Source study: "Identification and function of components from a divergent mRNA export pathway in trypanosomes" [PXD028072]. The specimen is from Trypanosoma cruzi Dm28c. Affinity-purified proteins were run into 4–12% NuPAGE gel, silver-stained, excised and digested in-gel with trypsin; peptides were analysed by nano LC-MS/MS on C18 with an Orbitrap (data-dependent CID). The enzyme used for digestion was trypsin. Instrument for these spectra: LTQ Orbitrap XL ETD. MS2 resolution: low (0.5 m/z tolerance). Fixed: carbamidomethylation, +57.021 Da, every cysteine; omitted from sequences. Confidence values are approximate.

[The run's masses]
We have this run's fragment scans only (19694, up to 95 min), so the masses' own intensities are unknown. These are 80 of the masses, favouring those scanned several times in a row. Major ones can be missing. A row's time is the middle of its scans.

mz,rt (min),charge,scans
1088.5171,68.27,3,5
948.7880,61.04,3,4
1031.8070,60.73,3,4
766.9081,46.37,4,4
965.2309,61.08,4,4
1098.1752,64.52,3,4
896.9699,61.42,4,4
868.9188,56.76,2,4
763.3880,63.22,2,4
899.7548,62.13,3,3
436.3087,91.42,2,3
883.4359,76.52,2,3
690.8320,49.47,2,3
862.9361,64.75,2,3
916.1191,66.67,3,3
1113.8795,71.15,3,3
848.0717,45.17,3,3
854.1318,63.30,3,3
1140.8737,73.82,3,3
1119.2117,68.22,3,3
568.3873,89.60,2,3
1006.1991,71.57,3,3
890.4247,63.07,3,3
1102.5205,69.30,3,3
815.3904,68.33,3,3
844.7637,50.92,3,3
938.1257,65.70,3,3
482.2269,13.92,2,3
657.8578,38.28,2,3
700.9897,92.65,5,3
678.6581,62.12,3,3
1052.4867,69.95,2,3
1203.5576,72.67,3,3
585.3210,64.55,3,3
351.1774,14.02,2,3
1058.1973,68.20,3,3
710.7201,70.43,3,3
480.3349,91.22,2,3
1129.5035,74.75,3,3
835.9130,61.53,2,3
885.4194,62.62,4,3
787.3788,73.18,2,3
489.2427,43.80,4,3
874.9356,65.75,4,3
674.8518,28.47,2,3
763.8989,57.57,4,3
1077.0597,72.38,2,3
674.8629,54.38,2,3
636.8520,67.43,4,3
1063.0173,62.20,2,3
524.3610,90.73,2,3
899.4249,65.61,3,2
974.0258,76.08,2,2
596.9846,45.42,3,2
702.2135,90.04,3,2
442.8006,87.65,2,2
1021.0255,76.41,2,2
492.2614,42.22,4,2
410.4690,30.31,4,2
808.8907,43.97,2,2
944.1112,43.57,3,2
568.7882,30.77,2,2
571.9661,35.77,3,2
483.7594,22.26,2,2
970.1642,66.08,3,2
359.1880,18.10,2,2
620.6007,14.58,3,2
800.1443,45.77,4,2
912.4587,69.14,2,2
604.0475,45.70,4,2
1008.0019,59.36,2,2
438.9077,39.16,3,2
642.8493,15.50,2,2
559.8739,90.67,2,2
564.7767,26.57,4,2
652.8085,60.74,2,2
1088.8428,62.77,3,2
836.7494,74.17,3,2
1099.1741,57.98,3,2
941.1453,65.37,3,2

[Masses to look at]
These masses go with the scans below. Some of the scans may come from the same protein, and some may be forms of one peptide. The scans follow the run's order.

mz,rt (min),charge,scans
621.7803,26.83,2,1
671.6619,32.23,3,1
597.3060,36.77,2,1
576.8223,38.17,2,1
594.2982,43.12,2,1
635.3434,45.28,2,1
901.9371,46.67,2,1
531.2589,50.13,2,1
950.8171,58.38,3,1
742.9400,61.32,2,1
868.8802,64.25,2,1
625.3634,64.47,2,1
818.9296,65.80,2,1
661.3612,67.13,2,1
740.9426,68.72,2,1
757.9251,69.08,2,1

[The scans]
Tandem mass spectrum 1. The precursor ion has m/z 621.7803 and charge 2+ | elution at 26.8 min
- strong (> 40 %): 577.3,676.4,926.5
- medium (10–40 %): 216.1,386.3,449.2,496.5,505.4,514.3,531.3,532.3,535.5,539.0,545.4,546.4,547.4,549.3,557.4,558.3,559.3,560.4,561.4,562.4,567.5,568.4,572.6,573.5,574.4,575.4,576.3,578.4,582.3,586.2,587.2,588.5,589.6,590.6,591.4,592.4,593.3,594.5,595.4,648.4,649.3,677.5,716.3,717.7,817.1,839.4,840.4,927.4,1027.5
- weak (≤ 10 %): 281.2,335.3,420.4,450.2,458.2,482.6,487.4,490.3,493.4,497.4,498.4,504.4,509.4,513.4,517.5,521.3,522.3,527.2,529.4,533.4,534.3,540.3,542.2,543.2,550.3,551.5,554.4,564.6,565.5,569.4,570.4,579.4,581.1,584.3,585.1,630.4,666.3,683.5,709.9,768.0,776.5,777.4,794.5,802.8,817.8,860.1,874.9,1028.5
Sequence: NTTSYVQNCR, confident
Fragment annotation: 216.1 -> b2, 335.3 -> y2, 386.3 -> b4-18, 420.4 -> y6(2+), 449.2 -> y3, 450.2 -> y3 isotope, 505.4 -> y8-18(2+), 514.3 -> y8(2+), 549.3 -> b5-18, 550.3 -> b5-18 isotope, 559.3 -> y4-18, 577.3 -> y4, 578.4 -> y4 isotope, 648.4 -> b6-18, 649.3 -> b6-17, 666.3 -> b6, 676.4 -> y5, 677.5 -> y5 isotope, 776.5 -> b7-18, 794.5 -> b7, 839.4 -> y6, 840.4 -> y6 isotope, 926.5 -> y7, 927.4 -> y7 isotope, 1027.5 -> y8, 1028.5 -> y8 isotope

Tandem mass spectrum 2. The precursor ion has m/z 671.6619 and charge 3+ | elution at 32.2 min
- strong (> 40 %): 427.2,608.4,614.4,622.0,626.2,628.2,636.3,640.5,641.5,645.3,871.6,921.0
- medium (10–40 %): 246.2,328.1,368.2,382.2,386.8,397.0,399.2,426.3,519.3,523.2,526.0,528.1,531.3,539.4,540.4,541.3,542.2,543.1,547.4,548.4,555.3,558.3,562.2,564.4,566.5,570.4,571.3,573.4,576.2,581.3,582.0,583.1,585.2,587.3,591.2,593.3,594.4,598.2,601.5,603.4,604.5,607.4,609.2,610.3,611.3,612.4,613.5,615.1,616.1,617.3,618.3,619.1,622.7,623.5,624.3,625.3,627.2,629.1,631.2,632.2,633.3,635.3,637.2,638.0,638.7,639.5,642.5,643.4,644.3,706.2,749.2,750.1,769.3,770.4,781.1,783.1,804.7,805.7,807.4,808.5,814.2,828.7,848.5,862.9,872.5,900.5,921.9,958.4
Sequence: TAVDESKPHLQTICDNGK, confident
Fragment annotation: 593.3 -> y5 or y10(2+), 614.4 -> y16(3+), 638.0 -> y17(3+), 706.2 -> y6, 807.4 -> y7, 814.2 -> y14(2+), 848.5 -> b15(2+), 871.6 -> y15(2+), 921.0 -> y16(2+)

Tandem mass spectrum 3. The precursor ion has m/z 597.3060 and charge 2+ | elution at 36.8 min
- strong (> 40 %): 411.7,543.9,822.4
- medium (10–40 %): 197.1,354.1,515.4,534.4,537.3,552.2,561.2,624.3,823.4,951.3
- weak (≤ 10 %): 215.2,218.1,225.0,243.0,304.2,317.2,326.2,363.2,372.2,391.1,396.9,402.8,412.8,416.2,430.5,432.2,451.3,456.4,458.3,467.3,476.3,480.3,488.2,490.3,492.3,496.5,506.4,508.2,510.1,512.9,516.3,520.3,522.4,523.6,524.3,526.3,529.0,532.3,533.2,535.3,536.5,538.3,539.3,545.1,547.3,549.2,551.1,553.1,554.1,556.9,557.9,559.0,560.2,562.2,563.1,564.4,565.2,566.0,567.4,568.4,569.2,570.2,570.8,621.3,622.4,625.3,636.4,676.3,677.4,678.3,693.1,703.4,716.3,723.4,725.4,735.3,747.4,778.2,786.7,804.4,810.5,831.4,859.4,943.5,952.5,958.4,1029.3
Sequence: ELEPTSGYVAK, confident
Fragment annotation: 215.2 -> a2, 218.1 -> y2, 225.0 -> b2-18, 243.0 -> b2, 317.2 -> y3, 354.1 -> b3-18, 372.2 -> b3, 411.7 -> y8(2+), 480.3 -> y4, 520.3 -> y5-17, 537.3 -> y5, 538.3 -> y5 isotope, 552.2 -> b5-18, 570.2 -> b5, 624.3 -> y6, 625.3 -> y6 isotope, 725.4 -> y7, 804.4 -> y8-18, 822.4 -> y8, 823.4 -> y8 isotope, 859.4 -> b8-18, 951.3 -> y9, 952.5 -> y9 isotope, 958.4 -> b9-18

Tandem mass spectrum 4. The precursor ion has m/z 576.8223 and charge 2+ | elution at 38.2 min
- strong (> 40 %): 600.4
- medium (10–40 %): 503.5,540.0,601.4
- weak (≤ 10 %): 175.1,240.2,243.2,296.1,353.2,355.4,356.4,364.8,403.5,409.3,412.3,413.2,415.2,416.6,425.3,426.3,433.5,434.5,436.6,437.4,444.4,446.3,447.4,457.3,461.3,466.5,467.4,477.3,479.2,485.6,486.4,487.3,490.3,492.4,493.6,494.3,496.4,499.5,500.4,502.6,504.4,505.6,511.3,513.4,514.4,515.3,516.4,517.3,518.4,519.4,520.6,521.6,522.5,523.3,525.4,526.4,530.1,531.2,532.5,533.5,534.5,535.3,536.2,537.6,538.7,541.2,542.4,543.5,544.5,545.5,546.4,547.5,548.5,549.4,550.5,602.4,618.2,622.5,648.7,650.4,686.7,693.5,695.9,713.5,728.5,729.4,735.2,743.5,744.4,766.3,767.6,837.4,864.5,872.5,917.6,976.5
Sequence: (pyro)-QALEKPGGLTR, confident
Fragment annotation: 175.1 -> y1, 296.1 -> b3, 425.3 -> b4, 446.3 -> y4, 503.5 -> y5, 504.4 -> y5 isotope, 600.4 -> y6, 601.4 -> y6 isotope, 650.4 -> b6, 728.5 -> y7, 729.4 -> y7 isotope

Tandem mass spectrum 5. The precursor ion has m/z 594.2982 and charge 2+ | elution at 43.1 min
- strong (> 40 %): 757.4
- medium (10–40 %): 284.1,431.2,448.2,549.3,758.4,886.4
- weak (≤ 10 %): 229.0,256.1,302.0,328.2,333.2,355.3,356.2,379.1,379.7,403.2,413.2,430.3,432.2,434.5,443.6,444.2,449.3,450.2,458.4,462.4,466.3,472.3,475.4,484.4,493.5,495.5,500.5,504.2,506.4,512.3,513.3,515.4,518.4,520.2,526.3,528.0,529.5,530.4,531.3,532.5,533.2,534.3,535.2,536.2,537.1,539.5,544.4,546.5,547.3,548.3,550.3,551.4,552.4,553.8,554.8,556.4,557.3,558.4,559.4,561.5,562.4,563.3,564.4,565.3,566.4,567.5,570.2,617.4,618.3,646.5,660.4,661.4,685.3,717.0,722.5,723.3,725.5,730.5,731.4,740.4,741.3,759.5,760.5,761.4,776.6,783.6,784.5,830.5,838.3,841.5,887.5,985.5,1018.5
Sequence: DSVEPLVDSAR, confident
Fragment annotation: 284.1 -> b3-18, 302.0 -> b3, 333.2 -> y3, 379.1 -> y7(2+), 413.2 -> b4-18, 431.2 -> b4, 432.2 -> b4 isotope, 448.2 -> y4, 449.3 -> y4 isotope, 547.3 -> y5, 660.4 -> y6, 661.4 -> y6 isotope, 722.5 -> b7-18, 740.4 -> b7, 741.3 -> b7 isotope, 757.4 -> y7, 758.4 -> y7 isotope, 886.4 -> y8, 887.5 -> y8 isotope

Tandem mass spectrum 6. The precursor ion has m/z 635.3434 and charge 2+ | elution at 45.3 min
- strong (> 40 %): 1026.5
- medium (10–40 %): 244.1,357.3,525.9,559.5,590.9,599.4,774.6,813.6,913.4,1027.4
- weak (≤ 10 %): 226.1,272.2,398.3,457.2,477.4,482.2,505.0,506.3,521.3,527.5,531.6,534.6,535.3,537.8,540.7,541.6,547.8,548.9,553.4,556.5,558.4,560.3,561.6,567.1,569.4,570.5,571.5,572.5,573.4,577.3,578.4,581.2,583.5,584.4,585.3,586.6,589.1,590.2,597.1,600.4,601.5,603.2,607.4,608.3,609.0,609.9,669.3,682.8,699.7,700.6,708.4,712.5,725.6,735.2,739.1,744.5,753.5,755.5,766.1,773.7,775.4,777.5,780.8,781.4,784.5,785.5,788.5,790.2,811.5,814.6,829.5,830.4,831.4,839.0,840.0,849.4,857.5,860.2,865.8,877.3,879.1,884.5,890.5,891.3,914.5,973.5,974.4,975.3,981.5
Sequence: (ac)-SAANATQQVIPK, confident
Fragment annotation: 244.1 -> y2 or a3, 272.2 -> b3, 357.3 -> y3, 457.2 -> b5, 584.4 -> y5, 669.3 -> b7-17, 712.5 -> y6, 813.6 -> y7, 814.6 -> y7 isotope, 884.5 -> y8, 913.4 -> b9, 914.5 -> b9 isotope, 981.5 -> y9-17, 1026.5 -> b10, 1027.4 -> b10 isotope

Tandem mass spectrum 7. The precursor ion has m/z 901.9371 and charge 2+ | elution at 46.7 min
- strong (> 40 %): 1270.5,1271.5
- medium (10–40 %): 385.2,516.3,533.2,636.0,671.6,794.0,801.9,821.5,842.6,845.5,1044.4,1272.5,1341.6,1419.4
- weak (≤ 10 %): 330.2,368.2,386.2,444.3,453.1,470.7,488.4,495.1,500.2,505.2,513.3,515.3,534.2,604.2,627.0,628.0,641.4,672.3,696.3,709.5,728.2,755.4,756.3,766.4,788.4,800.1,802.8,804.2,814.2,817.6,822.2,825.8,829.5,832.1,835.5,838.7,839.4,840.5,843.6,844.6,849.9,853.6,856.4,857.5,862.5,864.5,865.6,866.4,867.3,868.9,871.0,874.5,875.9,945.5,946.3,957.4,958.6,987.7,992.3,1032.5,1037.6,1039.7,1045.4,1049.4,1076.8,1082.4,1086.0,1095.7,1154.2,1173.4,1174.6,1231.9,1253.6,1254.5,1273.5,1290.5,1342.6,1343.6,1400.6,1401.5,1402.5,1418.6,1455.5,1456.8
Sequence: SIFNAPESDSNQQPLR, confident
Fragment annotation: 330.2 -> b3-18, 368.2 -> y3-17, 385.2 -> y3, 386.2 -> y3 isotope, 505.2 -> a5, 513.3 -> y4, 515.3 -> b5-18, 516.3 -> b5-17, 533.2 -> b5, 534.2 -> b5 isotope, 636.0 -> y11(2+), 641.4 -> y5, 671.6 -> y12(2+), 755.4 -> y6, 801.9 -> y14(2+), 957.4 -> y8, 958.6 -> y8 isotope, 1044.4 -> y9, 1045.4 -> y9 isotope, 1173.4 -> y10, 1270.5 -> y11, 1271.5 -> y11 isotope, 1290.5 -> b12, 1341.6 -> y12, 1342.6 -> y12 isotope, 1400.6 -> b13-18, 1401.5 -> b13-17, 1402.5 -> b13-17 isotope, 1418.6 -> b13

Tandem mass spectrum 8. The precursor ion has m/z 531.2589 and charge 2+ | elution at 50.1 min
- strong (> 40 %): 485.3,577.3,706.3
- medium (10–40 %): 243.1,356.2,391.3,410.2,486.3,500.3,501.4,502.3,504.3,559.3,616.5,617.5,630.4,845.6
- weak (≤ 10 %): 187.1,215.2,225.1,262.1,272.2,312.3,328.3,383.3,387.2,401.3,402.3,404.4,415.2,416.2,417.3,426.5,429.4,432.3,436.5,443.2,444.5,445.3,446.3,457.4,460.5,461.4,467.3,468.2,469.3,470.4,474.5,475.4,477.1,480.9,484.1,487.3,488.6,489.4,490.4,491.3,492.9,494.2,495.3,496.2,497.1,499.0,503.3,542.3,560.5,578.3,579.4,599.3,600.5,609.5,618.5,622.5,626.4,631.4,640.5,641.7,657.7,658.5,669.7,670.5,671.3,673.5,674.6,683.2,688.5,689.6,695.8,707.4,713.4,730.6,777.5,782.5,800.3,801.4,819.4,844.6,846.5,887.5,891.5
Sequence: EILEGESER, confident
Fragment annotation: 215.2 -> a2, 243.1 -> b2, 328.3 -> a3, 356.2 -> b3, 391.3 -> y3, 410.2 -> y7(2+), 467.3 -> b4-18, 485.3 -> b4, 486.3 -> b4 isotope, 542.3 -> b5, 559.3 -> y5-18, 577.3 -> y5, 578.3 -> y5 isotope, 671.3 -> b6, 706.3 -> y6, 707.4 -> y6 isotope, 819.4 -> y7

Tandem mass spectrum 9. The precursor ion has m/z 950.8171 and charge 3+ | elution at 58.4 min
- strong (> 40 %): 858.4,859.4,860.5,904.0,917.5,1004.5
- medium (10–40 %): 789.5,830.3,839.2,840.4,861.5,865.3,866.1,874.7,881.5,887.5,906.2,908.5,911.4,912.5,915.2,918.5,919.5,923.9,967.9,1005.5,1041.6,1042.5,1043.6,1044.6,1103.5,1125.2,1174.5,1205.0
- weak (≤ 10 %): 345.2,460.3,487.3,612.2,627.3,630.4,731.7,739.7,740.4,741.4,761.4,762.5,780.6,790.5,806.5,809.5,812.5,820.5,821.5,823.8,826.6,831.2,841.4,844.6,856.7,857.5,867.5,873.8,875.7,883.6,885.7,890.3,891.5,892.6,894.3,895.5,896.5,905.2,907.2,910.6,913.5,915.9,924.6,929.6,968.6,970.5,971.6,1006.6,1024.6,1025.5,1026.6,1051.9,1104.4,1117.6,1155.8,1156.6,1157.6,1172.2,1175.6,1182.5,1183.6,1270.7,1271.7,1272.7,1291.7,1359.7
Sequence: HVSLLTTDGSGGNPAAVVAVSPAFDPTNR, probable
Fragment annotation: 487.3 -> y4, 780.6 -> b17-18(2+), 789.5 -> b17(2+), 806.5 -> y16(2+), 820.5 -> y7, 839.2 -> b18(2+), 867.5 -> b8, 874.7 -> b19(2+), 911.4 -> y19-18(2+), 915.2 -> b20-18(2+), 917.5 -> y8, 918.5 -> y8 isotope, 923.9 -> b20(2+), 967.9 -> b21(2+), 1004.5 -> y9, 1005.5 -> y9 isotope, 1042.5 -> b23-18(2+), 1103.5 -> y10, 1104.4 -> y10 isotope, 1125.2 -> b24(2+), 1156.6 -> y11-18, 1174.5 -> y11, 1175.6 -> y11 isotope

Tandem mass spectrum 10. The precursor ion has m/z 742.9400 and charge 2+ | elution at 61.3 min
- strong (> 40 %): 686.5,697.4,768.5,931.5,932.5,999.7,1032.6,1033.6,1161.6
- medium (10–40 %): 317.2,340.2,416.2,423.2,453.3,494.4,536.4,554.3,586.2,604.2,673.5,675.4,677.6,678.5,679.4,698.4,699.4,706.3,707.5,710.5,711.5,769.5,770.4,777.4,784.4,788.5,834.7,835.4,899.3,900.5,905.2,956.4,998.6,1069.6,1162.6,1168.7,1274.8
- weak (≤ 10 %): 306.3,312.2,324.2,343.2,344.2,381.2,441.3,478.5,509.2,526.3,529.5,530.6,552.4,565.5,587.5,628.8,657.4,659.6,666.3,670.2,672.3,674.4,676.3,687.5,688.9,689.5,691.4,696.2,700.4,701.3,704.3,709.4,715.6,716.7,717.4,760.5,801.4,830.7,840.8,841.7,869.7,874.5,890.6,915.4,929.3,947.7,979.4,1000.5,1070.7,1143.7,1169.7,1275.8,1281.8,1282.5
Sequence: LPIETYAPALVIGK, likely / LPLETYAPALVIGK, unlikely
The I/L forms fit the peaks equally well.
Fragment annotation, assuming the first: 306.3 -> b3-18, 317.2 -> y3, 324.2 -> b3, 416.2 -> y4, 453.3 -> b4, 526.3 -> a5, 529.5 -> y5, 554.3 -> b5, 686.5 -> y13(2+), 697.4 -> y7, 698.4 -> y7 isotope, 717.4 -> b6, 760.5 -> a7, 768.5 -> y8, 769.5 -> y8 isotope, 788.5 -> b7, 931.5 -> y9, 932.5 -> y9 isotope, 956.4 -> b9, 1032.6 -> y10, 1033.6 -> y10 isotope, 1069.6 -> b10, 1070.7 -> b10 isotope, 1143.7 -> y11-18, 1161.6 -> y11, 1162.6 -> y11 isotope, 1168.7 -> b11, 1169.7 -> b11 isotope, 1274.8 -> y12, 1275.8 -> y12 isotope, 1281.8 -> b12

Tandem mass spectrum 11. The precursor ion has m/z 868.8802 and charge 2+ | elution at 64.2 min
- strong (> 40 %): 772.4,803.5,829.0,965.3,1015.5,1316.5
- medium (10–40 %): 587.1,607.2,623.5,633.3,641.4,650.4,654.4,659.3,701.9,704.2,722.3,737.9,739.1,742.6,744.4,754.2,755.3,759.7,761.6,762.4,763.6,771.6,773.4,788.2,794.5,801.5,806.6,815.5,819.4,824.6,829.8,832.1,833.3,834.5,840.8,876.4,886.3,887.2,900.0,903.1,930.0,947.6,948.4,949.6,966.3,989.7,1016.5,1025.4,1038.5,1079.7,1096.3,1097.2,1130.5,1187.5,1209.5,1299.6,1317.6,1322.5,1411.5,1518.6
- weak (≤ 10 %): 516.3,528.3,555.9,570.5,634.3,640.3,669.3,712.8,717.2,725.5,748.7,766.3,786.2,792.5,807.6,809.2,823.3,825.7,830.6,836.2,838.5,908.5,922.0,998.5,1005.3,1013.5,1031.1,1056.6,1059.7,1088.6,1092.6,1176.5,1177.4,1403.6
Sequence: IVISDLMNEDGESDEA, confident
Fragment annotation: 528.3 -> b5, 607.2 -> y6, 641.4 -> b6, 704.2 -> y7-18, 722.3 -> y7, 744.4 -> a7, 772.4 -> b7, 773.4 -> b7 isotope, 833.3 -> y8-18, 834.5 -> y8-18 isotope, 886.3 -> b8, 887.2 -> b8 isotope, 965.3 -> y9, 966.3 -> y9 isotope, 1015.5 -> b9, 1016.5 -> b9 isotope, 1096.3 -> y10, 1097.2 -> y10 isotope, 1130.5 -> b10, 1187.5 -> b11, 1209.5 -> y11, 1316.5 -> b12, 1317.6 -> b12 isotope, 1403.6 -> b13, 1411.5 -> y13, 1518.6 -> b14

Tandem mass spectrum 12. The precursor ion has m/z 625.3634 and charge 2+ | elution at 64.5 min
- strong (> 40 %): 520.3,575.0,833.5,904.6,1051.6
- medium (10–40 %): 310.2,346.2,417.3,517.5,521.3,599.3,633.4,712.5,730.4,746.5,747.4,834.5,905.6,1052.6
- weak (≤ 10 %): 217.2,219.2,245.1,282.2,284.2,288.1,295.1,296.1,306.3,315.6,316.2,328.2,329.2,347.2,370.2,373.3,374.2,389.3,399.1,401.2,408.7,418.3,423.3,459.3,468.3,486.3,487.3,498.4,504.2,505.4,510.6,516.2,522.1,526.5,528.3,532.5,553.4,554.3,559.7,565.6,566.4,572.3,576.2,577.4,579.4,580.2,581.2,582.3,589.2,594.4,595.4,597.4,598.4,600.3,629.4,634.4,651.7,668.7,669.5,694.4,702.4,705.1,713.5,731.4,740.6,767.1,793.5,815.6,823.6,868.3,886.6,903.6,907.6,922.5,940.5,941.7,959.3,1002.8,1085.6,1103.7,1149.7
Sequence: TPFASLLPLYK, confident
Fragment annotation: 310.2 -> y2, 328.2 -> b3-18, 346.2 -> b3, 389.3 -> a4, 399.1 -> b4-18, 417.3 -> b4, 418.3 -> b4 isotope, 423.3 -> y3, 486.3 -> b5-18, 504.2 -> b5, 505.4 -> b5 isotope, 517.5 -> y9-18(2+), 520.3 -> y4, 521.3 -> y4 isotope, 575.0 -> y10(2+), 599.3 -> b6-18, 600.3 -> b6-18 isotope, 633.4 -> y5, 634.4 -> y5 isotope, 712.5 -> b7-18, 713.5 -> b7-18 isotope, 730.4 -> b7, 731.4 -> b7 isotope, 746.5 -> y6, 747.4 -> y6 isotope, 815.6 -> y7-18, 833.5 -> y7, 834.5 -> y7 isotope, 886.6 -> y8-18, 904.6 -> y8, 905.6 -> y8 isotope, 922.5 -> b9-18, 940.5 -> b9, 941.7 -> b9 isotope, 1051.6 -> y9, 1052.6 -> y9 isotope, 1085.6 -> b10-18, 1103.7 -> b10

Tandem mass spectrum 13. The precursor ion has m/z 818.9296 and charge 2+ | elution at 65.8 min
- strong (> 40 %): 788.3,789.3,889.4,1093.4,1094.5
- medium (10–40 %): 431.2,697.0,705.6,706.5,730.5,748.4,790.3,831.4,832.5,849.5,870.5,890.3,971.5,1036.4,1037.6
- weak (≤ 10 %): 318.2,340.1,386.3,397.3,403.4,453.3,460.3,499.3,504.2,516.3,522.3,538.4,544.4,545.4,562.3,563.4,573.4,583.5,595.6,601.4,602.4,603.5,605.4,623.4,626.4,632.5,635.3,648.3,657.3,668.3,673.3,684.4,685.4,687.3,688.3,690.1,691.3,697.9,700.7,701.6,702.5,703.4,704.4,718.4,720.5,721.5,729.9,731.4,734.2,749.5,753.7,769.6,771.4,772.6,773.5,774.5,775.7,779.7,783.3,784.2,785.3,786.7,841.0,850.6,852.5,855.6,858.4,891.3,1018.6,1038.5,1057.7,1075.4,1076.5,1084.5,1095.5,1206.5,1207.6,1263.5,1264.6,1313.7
Sequence: ILFGLGFTPEMQQR, confident
Fragment annotation: 431.2 -> y3 or b4, 516.3 -> a5, 544.4 -> b5, 562.3 -> y4, 563.4 -> y4 isotope, 601.4 -> b6, 673.3 -> y5-18, 691.3 -> y5, 697.0 -> y12-18(2+), 748.4 -> b7, 749.5 -> b7 isotope, 788.3 -> y6, 789.3 -> y6 isotope, 831.4 -> b8-18, 832.5 -> b8-18 isotope, 849.5 -> b8, 850.6 -> b8 isotope, 889.4 -> y7, 890.3 -> y7 isotope, 1036.4 -> y8, 1037.6 -> y8 isotope, 1093.4 -> y9, 1094.5 -> y9 isotope, 1206.5 -> y10 or b11, 1263.5 -> y11

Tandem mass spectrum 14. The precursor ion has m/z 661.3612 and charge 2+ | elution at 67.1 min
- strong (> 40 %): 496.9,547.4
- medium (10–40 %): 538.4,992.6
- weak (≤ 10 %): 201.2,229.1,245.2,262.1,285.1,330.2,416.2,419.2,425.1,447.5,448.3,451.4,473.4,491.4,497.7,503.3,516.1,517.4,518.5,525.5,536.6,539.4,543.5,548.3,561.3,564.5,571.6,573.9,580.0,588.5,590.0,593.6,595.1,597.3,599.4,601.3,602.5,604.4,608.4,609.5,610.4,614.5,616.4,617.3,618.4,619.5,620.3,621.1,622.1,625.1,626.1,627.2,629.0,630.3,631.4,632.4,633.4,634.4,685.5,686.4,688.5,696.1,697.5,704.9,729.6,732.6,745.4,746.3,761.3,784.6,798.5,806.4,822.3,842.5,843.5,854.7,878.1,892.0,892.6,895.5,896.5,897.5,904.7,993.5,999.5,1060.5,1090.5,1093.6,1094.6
Sequence: DITPPLFLYSR, confident
Fragment annotation: 201.2 -> a2, 330.2 -> b3, 448.3 -> y7(2+), 496.9 -> y8(2+), 538.4 -> y4, 539.4 -> y4 isotope, 547.4 -> y9(2+), 685.5 -> y5, 686.4 -> y5 isotope, 784.6 -> b7, 798.5 -> y6, 895.5 -> y7, 896.5 -> y7 isotope, 897.5 -> b8, 992.6 -> y8, 993.5 -> y8 isotope, 1093.6 -> y9, 1094.6 -> y9 isotope

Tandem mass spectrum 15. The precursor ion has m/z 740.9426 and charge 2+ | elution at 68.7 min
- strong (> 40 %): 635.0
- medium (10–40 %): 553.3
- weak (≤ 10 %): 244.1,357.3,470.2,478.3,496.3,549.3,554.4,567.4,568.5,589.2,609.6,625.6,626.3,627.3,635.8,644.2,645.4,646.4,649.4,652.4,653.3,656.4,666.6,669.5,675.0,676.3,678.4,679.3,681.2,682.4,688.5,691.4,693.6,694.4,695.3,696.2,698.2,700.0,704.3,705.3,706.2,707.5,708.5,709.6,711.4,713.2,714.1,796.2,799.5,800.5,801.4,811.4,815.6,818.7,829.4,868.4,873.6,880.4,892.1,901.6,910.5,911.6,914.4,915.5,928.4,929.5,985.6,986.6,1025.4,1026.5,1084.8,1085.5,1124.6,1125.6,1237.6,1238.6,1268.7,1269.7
Sequence: VLPSVADFVPVIPK, confident
Fragment annotation: 244.1 -> y2, 496.3 -> b5, 553.3 -> y5, 554.4 -> y5 isotope, 635.0 -> y12(2+), 652.4 -> y6, 653.3 -> y6 isotope, 691.4 -> y13(2+), 799.5 -> y7, 800.5 -> y7 isotope, 914.4 -> y8, 915.5 -> y8 isotope, 928.4 -> b9, 929.5 -> b9 isotope, 985.6 -> y9, 986.6 -> y9 isotope, 1025.4 -> b10, 1026.5 -> b10 isotope, 1237.6 -> b12, 1238.6 -> b12 isotope, 1268.7 -> y12, 1269.7 -> y12 isotope

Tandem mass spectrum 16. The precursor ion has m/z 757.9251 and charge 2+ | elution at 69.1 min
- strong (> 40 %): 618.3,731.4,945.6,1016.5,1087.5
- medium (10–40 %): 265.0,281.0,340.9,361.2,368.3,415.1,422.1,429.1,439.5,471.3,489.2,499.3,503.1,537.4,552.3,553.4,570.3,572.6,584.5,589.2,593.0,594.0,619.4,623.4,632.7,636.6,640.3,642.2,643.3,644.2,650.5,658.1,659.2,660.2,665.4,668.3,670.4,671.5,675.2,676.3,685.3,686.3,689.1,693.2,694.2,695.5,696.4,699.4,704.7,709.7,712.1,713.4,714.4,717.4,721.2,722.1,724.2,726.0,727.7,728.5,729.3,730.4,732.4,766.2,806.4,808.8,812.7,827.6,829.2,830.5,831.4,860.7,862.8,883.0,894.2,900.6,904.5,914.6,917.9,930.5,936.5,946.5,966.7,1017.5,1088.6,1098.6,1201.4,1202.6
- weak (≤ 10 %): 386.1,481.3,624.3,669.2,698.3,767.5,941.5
Sequence: LSLNAADVIEQLTK, confident
Fragment annotation: 361.2 -> y3, 481.3 -> b5-18, 489.2 -> y4, 499.3 -> b5, 552.3 -> b6-18, 570.3 -> b6, 618.3 -> y5, 619.4 -> y5 isotope, 658.1 -> y12(2+), 668.3 -> b7-17, 685.3 -> b7, 713.4 -> y6-18, 731.4 -> y6, 732.4 -> y6 isotope, 830.5 -> y7, 831.4 -> y7 isotope, 945.6 -> y8, 946.5 -> y8 isotope, 1016.5 -> y9, 1017.5 -> y9 isotope, 1087.5 -> y10, 1088.6 -> y10 isotope, 1201.4 -> y11, 1202.6 -> y11 isotope

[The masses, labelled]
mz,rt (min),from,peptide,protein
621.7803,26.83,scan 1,NTTSYVQNCR,Uncharacterized protein (V5BB58)
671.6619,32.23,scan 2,TAVDESKPHLQTICDNGK,Uncharacterized protein (V5BB58)
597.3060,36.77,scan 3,ELEPTSGYVAK,ABC transporter (V5DFD4)
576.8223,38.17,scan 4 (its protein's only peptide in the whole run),(pyro)-QALEKPGGLTR,Proteasome subunit beta (A0A2V2VQC1) (rests on one peptide)
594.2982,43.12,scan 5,DSVEPLVDSAR,Uncharacterized protein (V5BB58)
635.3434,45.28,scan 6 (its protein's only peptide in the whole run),(ac)-SAANATQQVIPK,Mitochondrial pyruvate carrier (A0A2V2V3R9) (rests on one peptide)
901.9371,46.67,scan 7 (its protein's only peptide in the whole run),SIFNAPESDSNQQPLR,CSN8/PSMD8/EIF3K domain-containing protein (V5AW96) (rests on one peptide)
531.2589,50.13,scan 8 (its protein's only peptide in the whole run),EILEGESER,Uncharacterized protein (V5BF74) (rests on one peptide)
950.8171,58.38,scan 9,HVSLLTTDGSGGNPAAVVAVSPAFDPTNR,Guanine nucleotide-binding protein subunit beta-like protein (V5BQ65)
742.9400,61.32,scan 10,LPIETYAPALVIGK (I or L uncertain),Uncharacterized protein (A0A2V2UL26)
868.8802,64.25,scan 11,IVISDLMNEDGESDEA,Uncharacterized protein (A0A2V2UL26)
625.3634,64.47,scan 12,TPFASLLPLYK,Uncharacterized protein (A0A2V2UL26)
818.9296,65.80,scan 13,ILFGLGFTPEMQQR,ABC transporter (V5DFD4)
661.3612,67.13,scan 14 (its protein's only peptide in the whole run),DITPPLFLYSR,Uncharacterized protein (V5BIM9) (rests on one peptide)
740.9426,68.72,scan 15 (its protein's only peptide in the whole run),VLPSVADFVPVIPK,RRM domain-containing protein (V5DU29) (rests on one peptide)
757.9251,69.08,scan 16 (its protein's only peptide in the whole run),LSLNAADVIEQLTK,GCS (rests on one peptide)

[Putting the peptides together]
- Scans 1, 2 and 5: 3 peptides of Uncharacterized protein (TCDM_06838, V5BB58). These scans cover residues 176-186, 223-240 and 281-290 of its 355 residues.
- Scans 3 and 13: 2 peptides of ABC transporter (TCDM_05370, V5DFD4). These scans cover residues 186-199 and 420-430 of its 594 residues.
- Scans 10, 11 and 12: 3 peptides of Uncharacterized protein (C4B63_314g11, A0A2V2UL26). These scans cover residues 211-224, 257-267 and 304-319 of its 319 residues.